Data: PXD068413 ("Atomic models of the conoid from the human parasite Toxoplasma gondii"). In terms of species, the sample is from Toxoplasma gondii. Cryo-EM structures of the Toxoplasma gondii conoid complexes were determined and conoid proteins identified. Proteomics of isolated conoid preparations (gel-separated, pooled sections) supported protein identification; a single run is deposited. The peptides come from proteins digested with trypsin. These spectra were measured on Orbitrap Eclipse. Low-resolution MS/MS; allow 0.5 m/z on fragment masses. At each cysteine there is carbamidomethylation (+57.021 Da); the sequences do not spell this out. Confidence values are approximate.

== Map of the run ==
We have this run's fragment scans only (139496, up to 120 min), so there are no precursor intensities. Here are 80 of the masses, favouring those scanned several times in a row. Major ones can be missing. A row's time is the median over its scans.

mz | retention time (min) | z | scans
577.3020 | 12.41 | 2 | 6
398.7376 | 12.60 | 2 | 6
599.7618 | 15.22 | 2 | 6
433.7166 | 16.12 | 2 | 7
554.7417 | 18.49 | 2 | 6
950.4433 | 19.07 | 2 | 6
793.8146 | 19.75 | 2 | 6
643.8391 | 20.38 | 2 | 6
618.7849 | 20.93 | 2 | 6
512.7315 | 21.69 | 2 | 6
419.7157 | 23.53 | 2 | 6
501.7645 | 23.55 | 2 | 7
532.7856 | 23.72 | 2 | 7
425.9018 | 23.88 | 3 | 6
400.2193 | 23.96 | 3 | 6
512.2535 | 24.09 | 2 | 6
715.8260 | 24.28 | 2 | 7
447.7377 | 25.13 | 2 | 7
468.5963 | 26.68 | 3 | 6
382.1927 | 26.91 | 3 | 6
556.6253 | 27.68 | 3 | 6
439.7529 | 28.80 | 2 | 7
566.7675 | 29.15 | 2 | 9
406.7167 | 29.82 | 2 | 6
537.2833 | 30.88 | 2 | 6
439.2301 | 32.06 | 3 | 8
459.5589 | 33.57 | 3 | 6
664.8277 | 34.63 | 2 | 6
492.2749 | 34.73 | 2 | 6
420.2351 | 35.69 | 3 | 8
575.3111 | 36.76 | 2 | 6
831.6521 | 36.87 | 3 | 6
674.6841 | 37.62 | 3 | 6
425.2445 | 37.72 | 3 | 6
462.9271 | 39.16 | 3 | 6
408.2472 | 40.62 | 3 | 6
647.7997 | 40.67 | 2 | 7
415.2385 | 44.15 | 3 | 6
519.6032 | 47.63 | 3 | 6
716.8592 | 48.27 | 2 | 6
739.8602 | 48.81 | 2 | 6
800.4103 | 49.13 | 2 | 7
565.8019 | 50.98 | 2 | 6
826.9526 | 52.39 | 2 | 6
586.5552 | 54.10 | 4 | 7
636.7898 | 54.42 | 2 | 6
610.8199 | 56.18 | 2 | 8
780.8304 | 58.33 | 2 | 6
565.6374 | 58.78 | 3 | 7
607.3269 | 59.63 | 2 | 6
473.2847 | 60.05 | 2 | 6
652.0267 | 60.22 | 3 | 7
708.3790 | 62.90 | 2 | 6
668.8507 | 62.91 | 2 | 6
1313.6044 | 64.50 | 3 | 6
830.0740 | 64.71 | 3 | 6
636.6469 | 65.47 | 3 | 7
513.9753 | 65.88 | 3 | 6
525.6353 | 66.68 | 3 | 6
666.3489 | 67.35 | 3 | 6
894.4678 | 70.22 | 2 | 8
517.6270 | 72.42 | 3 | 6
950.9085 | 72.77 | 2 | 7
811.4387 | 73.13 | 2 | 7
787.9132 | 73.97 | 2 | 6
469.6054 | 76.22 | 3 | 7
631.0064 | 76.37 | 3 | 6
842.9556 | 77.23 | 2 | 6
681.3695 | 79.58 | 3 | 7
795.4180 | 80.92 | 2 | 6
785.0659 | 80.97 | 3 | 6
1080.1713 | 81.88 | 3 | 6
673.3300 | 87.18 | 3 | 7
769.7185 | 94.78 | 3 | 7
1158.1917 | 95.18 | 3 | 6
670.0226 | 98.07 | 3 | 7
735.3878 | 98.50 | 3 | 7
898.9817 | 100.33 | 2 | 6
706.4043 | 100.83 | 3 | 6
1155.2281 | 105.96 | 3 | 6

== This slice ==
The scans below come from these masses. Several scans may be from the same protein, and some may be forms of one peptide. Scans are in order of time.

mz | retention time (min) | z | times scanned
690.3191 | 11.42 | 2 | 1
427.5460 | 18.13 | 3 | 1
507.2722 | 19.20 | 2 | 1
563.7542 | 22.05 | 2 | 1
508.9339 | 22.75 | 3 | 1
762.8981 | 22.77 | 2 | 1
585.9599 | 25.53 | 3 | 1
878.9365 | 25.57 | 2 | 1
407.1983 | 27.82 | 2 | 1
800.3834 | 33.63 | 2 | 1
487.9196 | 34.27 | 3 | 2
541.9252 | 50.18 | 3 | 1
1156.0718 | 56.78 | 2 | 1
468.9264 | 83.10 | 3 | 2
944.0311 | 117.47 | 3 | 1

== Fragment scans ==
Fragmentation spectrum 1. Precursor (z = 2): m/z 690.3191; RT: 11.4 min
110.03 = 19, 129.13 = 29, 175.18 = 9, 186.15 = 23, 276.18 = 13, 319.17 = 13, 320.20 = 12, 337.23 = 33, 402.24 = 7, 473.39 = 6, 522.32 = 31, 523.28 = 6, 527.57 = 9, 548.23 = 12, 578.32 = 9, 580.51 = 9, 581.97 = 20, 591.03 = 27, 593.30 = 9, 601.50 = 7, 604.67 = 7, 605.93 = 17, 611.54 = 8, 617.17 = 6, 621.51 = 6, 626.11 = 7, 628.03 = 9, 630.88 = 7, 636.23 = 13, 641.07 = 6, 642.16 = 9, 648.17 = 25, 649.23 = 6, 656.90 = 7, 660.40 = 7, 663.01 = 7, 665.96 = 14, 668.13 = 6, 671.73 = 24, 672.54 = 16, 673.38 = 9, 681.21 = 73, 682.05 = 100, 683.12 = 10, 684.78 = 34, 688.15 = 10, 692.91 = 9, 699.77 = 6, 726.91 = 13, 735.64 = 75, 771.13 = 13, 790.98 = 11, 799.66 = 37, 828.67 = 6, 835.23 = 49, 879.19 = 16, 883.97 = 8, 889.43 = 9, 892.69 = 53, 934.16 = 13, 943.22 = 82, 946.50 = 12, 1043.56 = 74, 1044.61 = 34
Suggested sequence: QAHPGPGNSEETR
How sure: 0.99
Protein: Uncharacterized protein (TGME49_277710, S8ESZ0)
Fragment matches:
110.03 imm(H)
175.18 y1+
276.18 y2+
319.17 b3-H2O+
337.23 b3+
473.39 b5-H2O+
522.32 y10++
591.03 y11++
621.51 y5+
681.21 p-H2O++
735.64 y6+
889.43 y8+
946.50 y9+
1043.56 y10+
1044.61 y10+ isotope

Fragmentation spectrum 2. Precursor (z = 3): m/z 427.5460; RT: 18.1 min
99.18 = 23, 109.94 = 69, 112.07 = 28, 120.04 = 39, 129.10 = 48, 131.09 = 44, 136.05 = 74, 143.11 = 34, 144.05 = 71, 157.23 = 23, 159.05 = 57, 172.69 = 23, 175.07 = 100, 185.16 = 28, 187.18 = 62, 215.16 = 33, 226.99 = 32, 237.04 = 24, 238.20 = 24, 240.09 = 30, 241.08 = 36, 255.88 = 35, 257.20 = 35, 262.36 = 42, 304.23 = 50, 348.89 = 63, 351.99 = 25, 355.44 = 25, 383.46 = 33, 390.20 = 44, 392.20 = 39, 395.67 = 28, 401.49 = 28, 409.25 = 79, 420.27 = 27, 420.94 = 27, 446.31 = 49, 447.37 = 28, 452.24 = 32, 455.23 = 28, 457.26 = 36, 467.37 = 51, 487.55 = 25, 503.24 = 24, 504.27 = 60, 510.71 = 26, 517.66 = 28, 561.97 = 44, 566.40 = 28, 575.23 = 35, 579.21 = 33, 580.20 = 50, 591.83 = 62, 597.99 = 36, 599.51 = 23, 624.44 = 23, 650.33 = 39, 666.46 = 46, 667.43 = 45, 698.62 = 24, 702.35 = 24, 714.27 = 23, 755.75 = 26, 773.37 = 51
Suggested sequence: SAEREEAVFSR
How sure: 0.98
Protein: Uncharacterized protein (TGME49_277710, S8ESZ0)
Fragment matches:
120.04 imm(F)
131.09 a2+
157.23 y1-H2O+
159.05 b2+
175.07 y1+
351.99 b6++
409.25 y3+
510.71 b9++
561.97 y9++
702.35 b6+
773.37 b7+

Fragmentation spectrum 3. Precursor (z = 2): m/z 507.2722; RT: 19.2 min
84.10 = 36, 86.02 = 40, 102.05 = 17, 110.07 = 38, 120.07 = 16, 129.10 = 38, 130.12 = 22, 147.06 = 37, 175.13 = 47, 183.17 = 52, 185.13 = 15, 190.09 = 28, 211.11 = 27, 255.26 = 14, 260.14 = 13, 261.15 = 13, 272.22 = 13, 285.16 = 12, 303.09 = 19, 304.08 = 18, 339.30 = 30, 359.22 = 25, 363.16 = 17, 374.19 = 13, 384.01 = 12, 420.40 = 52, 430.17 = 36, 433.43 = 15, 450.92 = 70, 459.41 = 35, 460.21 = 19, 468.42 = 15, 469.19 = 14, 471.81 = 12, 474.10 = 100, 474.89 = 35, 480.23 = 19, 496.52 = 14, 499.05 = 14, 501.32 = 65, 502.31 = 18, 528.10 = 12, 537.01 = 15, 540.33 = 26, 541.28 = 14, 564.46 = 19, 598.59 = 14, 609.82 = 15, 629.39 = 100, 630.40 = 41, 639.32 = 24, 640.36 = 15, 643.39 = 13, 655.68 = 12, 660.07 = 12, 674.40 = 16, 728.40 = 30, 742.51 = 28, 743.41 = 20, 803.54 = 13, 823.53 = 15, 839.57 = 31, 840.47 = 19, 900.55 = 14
Suggested sequence: SSPLQAASPR
How sure: 0.99
Protein: Uncharacterized protein (TGME49_277710, S8ESZ0)
Fragment matches:
86.02 imm(L/I)
147.06 a2+
175.13 y1+ or b2+
272.22 b3+ or y2+
359.22 y3+
420.40 y8++
430.17 y4+
501.32 y5+
502.31 y5+ isotope
629.39 y6+
630.40 y6+ isotope
742.51 y7+
839.57 y8+
840.47 y8+ isotope

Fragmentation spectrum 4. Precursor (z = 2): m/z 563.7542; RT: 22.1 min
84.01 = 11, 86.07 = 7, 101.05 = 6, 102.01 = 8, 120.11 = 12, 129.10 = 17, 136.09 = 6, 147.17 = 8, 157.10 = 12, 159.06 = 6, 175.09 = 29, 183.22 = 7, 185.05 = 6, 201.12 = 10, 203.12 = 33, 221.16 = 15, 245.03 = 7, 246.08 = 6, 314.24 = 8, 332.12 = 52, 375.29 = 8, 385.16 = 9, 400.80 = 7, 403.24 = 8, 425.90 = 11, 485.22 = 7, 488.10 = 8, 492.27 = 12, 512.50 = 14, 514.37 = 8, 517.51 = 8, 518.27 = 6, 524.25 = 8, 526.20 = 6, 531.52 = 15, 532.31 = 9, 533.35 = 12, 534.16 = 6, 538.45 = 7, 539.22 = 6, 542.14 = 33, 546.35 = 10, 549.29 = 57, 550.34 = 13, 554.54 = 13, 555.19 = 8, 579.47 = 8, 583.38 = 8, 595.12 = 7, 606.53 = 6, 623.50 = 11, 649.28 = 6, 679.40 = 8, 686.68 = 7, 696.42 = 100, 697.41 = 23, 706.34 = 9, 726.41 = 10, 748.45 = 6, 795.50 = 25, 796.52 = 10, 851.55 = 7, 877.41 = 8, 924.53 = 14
Suggested sequence: SDEVFGSTER
How sure: 0.99
Protein: Uncharacterized protein (TGME49_277710, S8ESZ0)
Fragment matches:
120.11 imm(F)
157.10 y1-H2O+
175.09 a2+ or y1+
185.05 b2-H2O+
203.12 b2+
314.24 b3-H2O+
332.12 b3+
403.24 a4+
492.27 y4+
549.29 y5+
550.34 y5+ isotope
679.40 y6-NH3+
696.42 y6+
697.41 y6+ isotope
795.50 y7+
796.52 y7+ isotope
924.53 y8+

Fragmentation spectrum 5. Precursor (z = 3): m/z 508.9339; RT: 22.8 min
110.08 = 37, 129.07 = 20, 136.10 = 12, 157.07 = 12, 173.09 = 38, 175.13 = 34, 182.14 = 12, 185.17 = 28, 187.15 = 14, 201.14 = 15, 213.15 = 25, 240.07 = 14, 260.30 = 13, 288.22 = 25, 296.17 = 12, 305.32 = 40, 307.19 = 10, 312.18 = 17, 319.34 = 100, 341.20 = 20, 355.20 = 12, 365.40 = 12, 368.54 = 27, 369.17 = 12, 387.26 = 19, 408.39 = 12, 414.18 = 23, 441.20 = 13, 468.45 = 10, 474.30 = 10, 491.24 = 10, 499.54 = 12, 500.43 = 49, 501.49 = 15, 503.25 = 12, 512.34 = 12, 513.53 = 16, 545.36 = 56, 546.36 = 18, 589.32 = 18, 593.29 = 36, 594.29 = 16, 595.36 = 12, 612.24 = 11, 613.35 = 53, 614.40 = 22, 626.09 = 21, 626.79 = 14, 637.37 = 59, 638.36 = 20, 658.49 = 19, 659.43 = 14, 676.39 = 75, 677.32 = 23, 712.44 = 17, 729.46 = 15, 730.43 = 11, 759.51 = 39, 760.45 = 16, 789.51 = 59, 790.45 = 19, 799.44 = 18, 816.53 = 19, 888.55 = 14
Suggested sequence: DRDIHVLSNSVNR
How sure: 0.99
Protein: Uncharacterized protein (TGME49_277710, S8ESZ0)
Fragment matches:
110.08 imm(H)
175.13 y1+
319.34 b5++
387.26 b3+
500.43 b4+
501.49 b4+ isotope
503.25 p-H2O+++
513.53 y9++
589.32 y5+
637.37 b5+
638.36 b5+ isotope
676.39 y6+
677.32 y6+ isotope
789.51 y7+
790.45 y7+ isotope
888.55 y8+

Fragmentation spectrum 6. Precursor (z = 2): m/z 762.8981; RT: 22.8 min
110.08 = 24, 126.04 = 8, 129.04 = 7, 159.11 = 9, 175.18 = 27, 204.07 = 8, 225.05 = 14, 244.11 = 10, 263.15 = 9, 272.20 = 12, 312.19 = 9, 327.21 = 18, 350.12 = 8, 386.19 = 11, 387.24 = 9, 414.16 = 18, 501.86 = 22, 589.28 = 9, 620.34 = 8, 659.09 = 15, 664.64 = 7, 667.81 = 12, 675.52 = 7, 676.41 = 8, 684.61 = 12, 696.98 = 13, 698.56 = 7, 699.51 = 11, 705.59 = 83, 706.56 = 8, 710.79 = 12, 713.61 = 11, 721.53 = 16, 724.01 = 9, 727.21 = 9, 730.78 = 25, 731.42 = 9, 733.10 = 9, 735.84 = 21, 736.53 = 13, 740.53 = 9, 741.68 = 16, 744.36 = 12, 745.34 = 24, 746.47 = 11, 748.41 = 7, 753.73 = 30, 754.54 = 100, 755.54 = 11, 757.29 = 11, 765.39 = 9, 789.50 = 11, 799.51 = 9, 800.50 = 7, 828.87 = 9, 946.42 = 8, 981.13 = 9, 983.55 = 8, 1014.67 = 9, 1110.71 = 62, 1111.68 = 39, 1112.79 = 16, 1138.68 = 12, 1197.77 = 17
Same neutral mass as scan 5, at another charge and at about the same time. Shared peaks include scan 5's y1+, y5+, y6+ and y7+.
Suggested sequence: DRDIHVLSNSVNR
How sure: 0.98
Protein: Uncharacterized protein (TGME49_277710, S8ESZ0)
Fragment matches:
110.08 imm(H)
175.18 y1+
244.11 a2+
272.20 b2+
589.28 y5+
620.34 b5-NH3+
676.41 y6+
705.59 y12++
736.53 b6+
789.50 y7+
1138.68 y10+

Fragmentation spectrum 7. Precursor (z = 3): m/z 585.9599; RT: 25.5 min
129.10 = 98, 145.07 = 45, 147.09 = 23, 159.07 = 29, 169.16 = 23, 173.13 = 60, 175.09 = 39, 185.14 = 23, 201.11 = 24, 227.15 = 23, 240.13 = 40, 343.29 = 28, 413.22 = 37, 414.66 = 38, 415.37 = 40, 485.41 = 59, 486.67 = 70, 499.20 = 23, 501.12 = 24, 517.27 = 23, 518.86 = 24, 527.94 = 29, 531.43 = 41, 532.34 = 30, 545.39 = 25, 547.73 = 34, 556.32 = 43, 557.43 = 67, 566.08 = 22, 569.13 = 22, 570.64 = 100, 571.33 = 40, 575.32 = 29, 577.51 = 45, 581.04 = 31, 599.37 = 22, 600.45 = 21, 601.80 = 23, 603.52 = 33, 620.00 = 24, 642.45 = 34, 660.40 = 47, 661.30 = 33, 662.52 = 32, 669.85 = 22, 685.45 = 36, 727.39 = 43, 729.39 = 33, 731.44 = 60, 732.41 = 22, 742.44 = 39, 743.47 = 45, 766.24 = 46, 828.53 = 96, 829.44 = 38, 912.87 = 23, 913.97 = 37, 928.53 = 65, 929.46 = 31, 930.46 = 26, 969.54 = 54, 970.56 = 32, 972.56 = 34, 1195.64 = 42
Suggested sequence: RLSAEQGADPAEADVAR
How sure: 0.99
Protein: Uncharacterized protein (TGME49_277710, S8ESZ0)
Fragment matches:
129.10 a1+
173.13 y3++
175.09 y1+
343.29 b6++
414.66 y8++
531.43 y5+
557.43 b5+
660.40 y6+
685.45 b6+
731.44 y7+
732.41 y7+ isotope
742.44 b7+
828.53 y8+
829.44 y8+ isotope
928.53 b9+
929.46 b9+ isotope

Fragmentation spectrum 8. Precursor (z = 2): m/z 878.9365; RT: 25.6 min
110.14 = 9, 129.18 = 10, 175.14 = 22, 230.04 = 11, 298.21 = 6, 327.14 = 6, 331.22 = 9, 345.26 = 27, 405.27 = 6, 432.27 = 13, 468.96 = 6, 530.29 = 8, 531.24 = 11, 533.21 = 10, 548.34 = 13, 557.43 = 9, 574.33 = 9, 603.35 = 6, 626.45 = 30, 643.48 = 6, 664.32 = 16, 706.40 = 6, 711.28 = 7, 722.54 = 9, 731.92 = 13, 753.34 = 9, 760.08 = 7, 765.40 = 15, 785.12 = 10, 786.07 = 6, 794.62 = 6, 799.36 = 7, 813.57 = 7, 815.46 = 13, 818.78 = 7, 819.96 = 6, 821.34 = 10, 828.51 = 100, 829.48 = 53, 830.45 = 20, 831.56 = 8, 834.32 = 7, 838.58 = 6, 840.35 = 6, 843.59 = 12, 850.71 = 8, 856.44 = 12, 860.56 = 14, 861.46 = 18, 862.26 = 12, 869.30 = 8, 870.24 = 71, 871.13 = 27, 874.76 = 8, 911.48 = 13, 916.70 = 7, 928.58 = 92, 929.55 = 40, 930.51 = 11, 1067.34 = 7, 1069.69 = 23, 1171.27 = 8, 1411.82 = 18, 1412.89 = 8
Suggested sequence: RLSAEQGADPAEADVAR via the M+1 peak
How sure: 0.99
Protein: Uncharacterized protein (TGME49_277710, S8ESZ0)
Fragment matches:
129.18 a1+
175.14 y1+
327.14 y3-H2O+
345.26 y3+
531.24 y5+
557.43 b5+
643.48 y6-NH3+
706.40 b14++
813.57 b8+
828.51 y8+
829.48 y8+ isotope
911.48 b9-NH3+
928.58 b9+
929.55 b9+ isotope
1411.82 b14+
1412.89 b14+ isotope

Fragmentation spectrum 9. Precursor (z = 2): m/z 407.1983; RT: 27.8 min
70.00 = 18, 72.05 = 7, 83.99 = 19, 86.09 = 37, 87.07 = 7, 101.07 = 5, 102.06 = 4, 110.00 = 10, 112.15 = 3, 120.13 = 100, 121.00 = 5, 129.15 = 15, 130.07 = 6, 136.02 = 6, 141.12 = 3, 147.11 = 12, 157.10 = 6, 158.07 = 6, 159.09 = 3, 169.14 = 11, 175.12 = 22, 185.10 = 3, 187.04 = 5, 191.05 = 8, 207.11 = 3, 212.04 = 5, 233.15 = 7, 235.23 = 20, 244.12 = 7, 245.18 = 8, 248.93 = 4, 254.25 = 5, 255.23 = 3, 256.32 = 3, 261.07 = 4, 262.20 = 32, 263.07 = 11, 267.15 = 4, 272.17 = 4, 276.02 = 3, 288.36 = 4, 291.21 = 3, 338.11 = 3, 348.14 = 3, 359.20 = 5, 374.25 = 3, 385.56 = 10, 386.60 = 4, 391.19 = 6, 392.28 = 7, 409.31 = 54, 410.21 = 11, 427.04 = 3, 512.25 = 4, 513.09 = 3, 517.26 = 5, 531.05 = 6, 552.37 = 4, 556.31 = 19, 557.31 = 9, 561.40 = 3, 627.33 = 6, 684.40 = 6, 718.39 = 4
Suggested sequence: EGAFFSR
How sure: 0.99
Protein: Uncharacterized protein (TGME49_277710, S8ESZ0)
Fragment matches:
120.13 imm(F)
157.10 y1-H2O+
169.14 b2-H2O+
175.12 y1+
187.04 b2+
245.18 y2-NH3+
262.20 y2+
409.31 y3+
410.21 y3+ isotope
552.37 b5+
556.31 y4+
557.31 y4+ isotope
627.33 y5+
684.40 y6+

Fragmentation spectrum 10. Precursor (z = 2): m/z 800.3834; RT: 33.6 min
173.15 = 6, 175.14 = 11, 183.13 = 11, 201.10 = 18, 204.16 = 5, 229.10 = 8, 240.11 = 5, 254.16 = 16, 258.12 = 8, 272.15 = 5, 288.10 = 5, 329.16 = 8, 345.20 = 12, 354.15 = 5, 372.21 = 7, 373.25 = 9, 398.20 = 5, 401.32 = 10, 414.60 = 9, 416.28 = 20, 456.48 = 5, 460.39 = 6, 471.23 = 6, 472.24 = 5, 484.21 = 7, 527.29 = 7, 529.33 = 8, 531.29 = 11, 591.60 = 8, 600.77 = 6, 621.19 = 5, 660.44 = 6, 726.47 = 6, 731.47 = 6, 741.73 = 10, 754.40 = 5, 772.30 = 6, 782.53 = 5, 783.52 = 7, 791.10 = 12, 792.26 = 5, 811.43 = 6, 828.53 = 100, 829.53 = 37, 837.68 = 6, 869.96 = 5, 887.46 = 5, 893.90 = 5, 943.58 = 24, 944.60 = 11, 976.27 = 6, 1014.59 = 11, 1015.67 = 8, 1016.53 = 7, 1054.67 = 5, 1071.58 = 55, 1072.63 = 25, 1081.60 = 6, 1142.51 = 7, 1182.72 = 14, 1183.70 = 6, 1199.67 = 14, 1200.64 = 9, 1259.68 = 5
Compared with scan 7, the neutral mass is about 156.11 Da lighter. Recurring here: scan 7's y1+, y5+, y6+, y7+ and y8+. Shifted by that mass: scan 7's b5+ to 401.32 (b4+ here), b6+ to 529.33 (b5+ here), b9+ to 772.30 (b8+ here).
Suggested sequence: LSAEQGADPAEADVAR
How sure: 0.99
Protein: Uncharacterized protein (TGME49_277710, S8ESZ0)
Fragment matches:
173.15 a2+
175.14 y1+
183.13 b2-H2O+
201.10 b2+
254.16 b3-H2O+
272.15 b3+
345.20 y3+
373.25 a4+
401.32 b4+
460.39 y4+
529.33 b5+
531.29 y5+
591.60 y12-H2O++
660.44 y6+
731.47 y7+
754.40 b8-H2O+
772.30 b8+
811.43 y8-NH3+
828.53 y8+
829.53 y8+ isotope
943.58 y9+
944.60 y9+ isotope
1014.59 y10+
1015.67 y10+ isotope
1071.58 y11+
1072.63 y11+ isotope
1199.67 y12+
1200.64 y12+ isotope

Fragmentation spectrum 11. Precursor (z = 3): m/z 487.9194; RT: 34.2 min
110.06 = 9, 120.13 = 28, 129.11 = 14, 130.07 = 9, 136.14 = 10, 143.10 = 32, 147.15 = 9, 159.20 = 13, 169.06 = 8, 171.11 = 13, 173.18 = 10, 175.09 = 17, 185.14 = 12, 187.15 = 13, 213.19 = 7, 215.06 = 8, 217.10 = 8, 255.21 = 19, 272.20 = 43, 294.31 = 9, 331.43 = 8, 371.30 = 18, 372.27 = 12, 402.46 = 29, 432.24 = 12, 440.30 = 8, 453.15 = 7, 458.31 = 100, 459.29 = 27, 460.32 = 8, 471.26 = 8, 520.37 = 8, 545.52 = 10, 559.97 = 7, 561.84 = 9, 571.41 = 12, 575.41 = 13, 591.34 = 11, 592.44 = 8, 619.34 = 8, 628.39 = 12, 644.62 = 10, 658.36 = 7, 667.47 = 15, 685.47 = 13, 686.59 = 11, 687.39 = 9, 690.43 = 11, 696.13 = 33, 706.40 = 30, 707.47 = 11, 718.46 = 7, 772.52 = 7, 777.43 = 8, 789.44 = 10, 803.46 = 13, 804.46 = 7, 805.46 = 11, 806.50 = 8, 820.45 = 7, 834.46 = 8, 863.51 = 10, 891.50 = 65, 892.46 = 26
Suggested sequence: AGFREESGGLSVPR
How sure: 0.99
Protein: Uncharacterized protein (TGME49_277710, S8ESZ0)
Fragment matches:
120.13 imm(F)
129.11 b2+
175.09 y1+
255.21 y2-NH3+
272.20 y2+
371.30 y3+
432.24 b4+
440.30 y4-H2O+
458.31 y4+
459.29 y4+ isotope
571.41 y5+
628.39 y6+
644.62 b13++
658.36 y12-H2O++
667.47 y12++ or y7-H2O+
685.47 y7+
690.43 b6+
696.13 y13++
772.52 y8+
777.43 b7+
834.46 b8+
891.50 b9+
892.46 b9+ isotope

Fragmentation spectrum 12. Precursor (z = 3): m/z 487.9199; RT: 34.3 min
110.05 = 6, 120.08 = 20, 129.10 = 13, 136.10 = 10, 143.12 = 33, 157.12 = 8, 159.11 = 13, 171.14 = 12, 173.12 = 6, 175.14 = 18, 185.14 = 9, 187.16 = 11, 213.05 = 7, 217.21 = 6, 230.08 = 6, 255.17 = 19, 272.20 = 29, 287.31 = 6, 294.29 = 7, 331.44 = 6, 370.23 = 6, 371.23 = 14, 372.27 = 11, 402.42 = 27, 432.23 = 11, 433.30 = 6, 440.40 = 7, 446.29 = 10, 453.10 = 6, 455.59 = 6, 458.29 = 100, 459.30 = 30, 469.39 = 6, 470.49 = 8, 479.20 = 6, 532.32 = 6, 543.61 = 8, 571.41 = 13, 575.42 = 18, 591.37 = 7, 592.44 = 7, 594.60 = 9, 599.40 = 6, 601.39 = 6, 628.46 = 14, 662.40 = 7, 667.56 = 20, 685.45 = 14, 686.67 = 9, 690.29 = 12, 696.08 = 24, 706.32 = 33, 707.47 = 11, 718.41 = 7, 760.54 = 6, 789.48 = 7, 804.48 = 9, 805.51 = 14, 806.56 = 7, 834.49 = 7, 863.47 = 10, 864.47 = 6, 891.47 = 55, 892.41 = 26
Same precursor as scan 11 and at about the same time. Shared peaks include scan 11's y1+, y2+, y3+, y4+, y5+, y6+, y7+ and y13++.
Suggested sequence: AGFREESGGLSVPR
How sure: 0.99
Protein: Uncharacterized protein (TGME49_277710, S8ESZ0)
Fragment matches:
120.08 imm(F)
129.10 b2+
157.12 y1-H2O+
175.14 y1+
255.17 y2-NH3+
272.20 y2+
371.23 y3+
432.23 b4+
446.29 b9++
458.29 y4+
459.30 y4+ isotope
571.41 y5+
628.46 y6+
662.40 a6+
667.56 y12++
685.45 y7+
690.29 b6+
696.08 y13++
834.49 b8+
891.47 b9+
892.41 b9+ isotope

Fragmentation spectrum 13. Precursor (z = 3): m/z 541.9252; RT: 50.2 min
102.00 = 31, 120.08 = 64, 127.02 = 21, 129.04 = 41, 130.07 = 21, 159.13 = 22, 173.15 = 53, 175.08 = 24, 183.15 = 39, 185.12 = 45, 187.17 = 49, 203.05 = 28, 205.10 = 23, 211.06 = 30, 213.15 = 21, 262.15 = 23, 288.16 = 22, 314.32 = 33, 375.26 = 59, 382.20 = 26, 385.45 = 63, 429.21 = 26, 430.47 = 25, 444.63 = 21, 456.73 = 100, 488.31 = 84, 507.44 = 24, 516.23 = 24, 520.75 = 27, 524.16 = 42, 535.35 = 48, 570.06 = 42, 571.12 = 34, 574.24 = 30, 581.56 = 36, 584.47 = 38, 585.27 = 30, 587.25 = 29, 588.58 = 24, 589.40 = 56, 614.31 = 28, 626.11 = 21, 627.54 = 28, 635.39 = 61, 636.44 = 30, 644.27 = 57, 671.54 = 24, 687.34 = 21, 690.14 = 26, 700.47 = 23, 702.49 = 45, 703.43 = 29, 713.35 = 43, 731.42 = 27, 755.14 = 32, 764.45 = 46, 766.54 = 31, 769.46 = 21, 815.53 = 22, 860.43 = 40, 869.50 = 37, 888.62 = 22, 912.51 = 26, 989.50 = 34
Suggested sequence: REDDAGSEEFLSIR
How sure: 0.99
Protein: Uncharacterized protein (TGME49_277710, S8ESZ0)
Fragment matches:
120.08 imm(F)
129.04 a1+
175.08 y1+
288.16 y2+
375.26 y3+
488.31 y4+
516.23 b4+
587.25 b5+
635.39 y5+
636.44 y5+ isotope
644.27 b6+
731.42 b7+
764.45 y6+
860.43 b8+
989.50 b9+

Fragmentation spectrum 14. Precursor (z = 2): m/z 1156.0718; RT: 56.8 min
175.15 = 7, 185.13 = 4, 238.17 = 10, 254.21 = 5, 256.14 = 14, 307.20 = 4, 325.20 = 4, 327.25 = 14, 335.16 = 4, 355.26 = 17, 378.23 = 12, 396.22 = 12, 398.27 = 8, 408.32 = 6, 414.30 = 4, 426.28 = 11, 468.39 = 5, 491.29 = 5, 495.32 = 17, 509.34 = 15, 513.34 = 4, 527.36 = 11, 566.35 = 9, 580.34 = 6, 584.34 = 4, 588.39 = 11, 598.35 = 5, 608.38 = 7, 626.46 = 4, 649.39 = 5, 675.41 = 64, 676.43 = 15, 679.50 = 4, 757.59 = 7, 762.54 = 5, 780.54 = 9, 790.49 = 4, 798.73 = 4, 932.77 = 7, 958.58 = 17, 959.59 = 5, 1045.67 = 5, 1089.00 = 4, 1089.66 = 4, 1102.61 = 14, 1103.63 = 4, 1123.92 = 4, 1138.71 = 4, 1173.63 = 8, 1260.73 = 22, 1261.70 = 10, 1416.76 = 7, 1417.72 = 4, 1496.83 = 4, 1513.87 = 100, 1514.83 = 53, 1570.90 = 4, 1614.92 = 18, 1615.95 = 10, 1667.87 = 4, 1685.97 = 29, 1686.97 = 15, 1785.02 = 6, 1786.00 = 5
Suggested sequence: LSAPSAVATPGVSAGSPADSPCGVR
How sure: 0.99
Protein: Uncharacterized protein (TGME49_277710, S8ESZ0)
Fragment matches:
175.15 y1+
254.21 b3-H2O+
491.29 y4+
509.34 b6-H2O+
527.36 b6+
588.39 y5+
598.35 a7+
608.38 b7-H2O+
626.46 b7+
675.41 y6+
676.43 y6+ isotope
679.50 b8-H2O+
757.59 y16++
780.54 b9-H2O+
790.49 y7+
958.58 y9+
959.59 y9+ isotope
1045.67 y10+
1102.61 y11+
1103.63 y11+ isotope
1138.71 b13+
1173.63 y12+
1260.73 y13+
1261.70 y13+ isotope
1416.76 y15+
1417.72 y15+ isotope
1496.83 y16-NH3+
1513.87 y16+
1514.83 y16+ isotope
1614.92 y17+
1615.95 y17+ isotope
1667.87 y18-H2O+
1685.97 y18+
1686.97 y18+ isotope
1785.02 y19+
1786.00 y19+ isotope

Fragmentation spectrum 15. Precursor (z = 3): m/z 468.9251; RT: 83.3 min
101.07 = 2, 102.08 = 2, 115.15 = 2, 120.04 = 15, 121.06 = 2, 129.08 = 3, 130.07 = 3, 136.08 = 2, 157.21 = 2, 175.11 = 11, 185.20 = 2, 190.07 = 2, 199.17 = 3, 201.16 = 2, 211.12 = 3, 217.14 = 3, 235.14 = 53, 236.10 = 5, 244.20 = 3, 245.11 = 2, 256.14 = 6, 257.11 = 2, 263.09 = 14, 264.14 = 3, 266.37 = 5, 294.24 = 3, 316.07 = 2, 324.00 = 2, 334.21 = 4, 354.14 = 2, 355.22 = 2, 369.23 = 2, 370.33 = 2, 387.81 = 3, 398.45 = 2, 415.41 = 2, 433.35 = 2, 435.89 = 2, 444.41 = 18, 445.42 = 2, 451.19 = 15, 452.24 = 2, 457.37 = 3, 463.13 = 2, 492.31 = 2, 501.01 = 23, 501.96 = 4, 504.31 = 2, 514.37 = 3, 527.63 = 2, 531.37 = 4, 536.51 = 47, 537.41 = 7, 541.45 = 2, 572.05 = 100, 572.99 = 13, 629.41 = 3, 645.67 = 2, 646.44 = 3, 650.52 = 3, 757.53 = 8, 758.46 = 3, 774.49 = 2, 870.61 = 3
Suggested sequence: DFAALIQDVTRR
How sure: 0.99
Protein: Uncharacterized protein (TGME49_277710, S8ESZ0)
Fragment matches:
120.04 imm(F)
175.11 y1+
235.14 a2+
263.09 b2+
334.21 b3+
387.81 y6++
444.41 y7++
501.01 y8++
514.37 y4-NH3+
531.37 y4+
536.51 y9++
572.05 y10++
629.41 y5-NH3+
646.44 y5+
774.49 y6+

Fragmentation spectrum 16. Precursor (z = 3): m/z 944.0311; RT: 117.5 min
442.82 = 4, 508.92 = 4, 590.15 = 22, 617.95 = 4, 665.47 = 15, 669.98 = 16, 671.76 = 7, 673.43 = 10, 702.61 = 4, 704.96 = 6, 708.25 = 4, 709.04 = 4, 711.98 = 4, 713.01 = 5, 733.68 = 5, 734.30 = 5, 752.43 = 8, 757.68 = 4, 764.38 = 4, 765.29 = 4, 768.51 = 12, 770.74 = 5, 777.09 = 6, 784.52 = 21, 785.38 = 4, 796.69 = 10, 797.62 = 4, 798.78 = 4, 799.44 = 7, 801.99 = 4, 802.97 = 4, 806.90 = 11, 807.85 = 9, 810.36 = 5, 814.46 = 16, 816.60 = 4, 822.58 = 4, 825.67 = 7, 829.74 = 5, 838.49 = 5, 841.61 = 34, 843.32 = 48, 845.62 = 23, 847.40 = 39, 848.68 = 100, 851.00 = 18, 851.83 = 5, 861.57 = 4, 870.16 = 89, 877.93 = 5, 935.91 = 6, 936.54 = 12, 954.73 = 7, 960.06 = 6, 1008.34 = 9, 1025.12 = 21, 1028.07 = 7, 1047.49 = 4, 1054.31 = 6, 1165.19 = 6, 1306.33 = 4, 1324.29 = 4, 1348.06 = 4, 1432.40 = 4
Suggested sequence: unidentified

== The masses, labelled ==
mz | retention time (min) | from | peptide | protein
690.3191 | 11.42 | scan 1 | QAHPGPGNSEETR | Uncharacterized protein (S8ESZ0)
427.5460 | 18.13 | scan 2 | SAEREEAVFSR | Uncharacterized protein (S8ESZ0)
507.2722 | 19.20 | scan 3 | SSPLQAASPR | Uncharacterized protein (S8ESZ0)
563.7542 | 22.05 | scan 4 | SDEVFGSTER | Uncharacterized protein (S8ESZ0)
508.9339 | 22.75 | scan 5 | DRDIHVLSNSVNR | Uncharacterized protein (S8ESZ0)
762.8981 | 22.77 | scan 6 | DRDIHVLSNSVNR | Uncharacterized protein (S8ESZ0)
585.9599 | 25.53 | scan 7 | RLSAEQGADPAEADVAR | Uncharacterized protein (S8ESZ0)
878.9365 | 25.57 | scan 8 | RLSAEQGADPAEADVAR via the M+1 peak | Uncharacterized protein (S8ESZ0)
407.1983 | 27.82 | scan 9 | EGAFFSR | Uncharacterized protein (S8ESZ0)
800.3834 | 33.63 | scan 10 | LSAEQGADPAEADVAR | Uncharacterized protein (S8ESZ0)
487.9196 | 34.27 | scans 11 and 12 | AGFREESGGLSVPR | Uncharacterized protein (S8ESZ0)
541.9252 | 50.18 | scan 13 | REDDAGSEEFLSIR | Uncharacterized protein (S8ESZ0)
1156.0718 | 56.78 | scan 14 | LSAPSAVATPGVSAGSPADSPCGVR | Uncharacterized protein (S8ESZ0)
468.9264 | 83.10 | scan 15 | DFAALIQDVTRR | Uncharacterized protein (S8ESZ0)
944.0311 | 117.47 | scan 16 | unknown | -

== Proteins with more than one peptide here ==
- Scans 1, 2, 3, 4, 5, 6, 7, 8, 9, 10, 11, 12, 13, 14 and 15: 12 peptides of Uncharacterized protein (TGME49_277710, S8ESZ0). These scans cover residues 138-154, 208-220, 229-240, 301-346, 403-415, 434-440, 466-479, 539-552 and 661-670 of its 703 residues.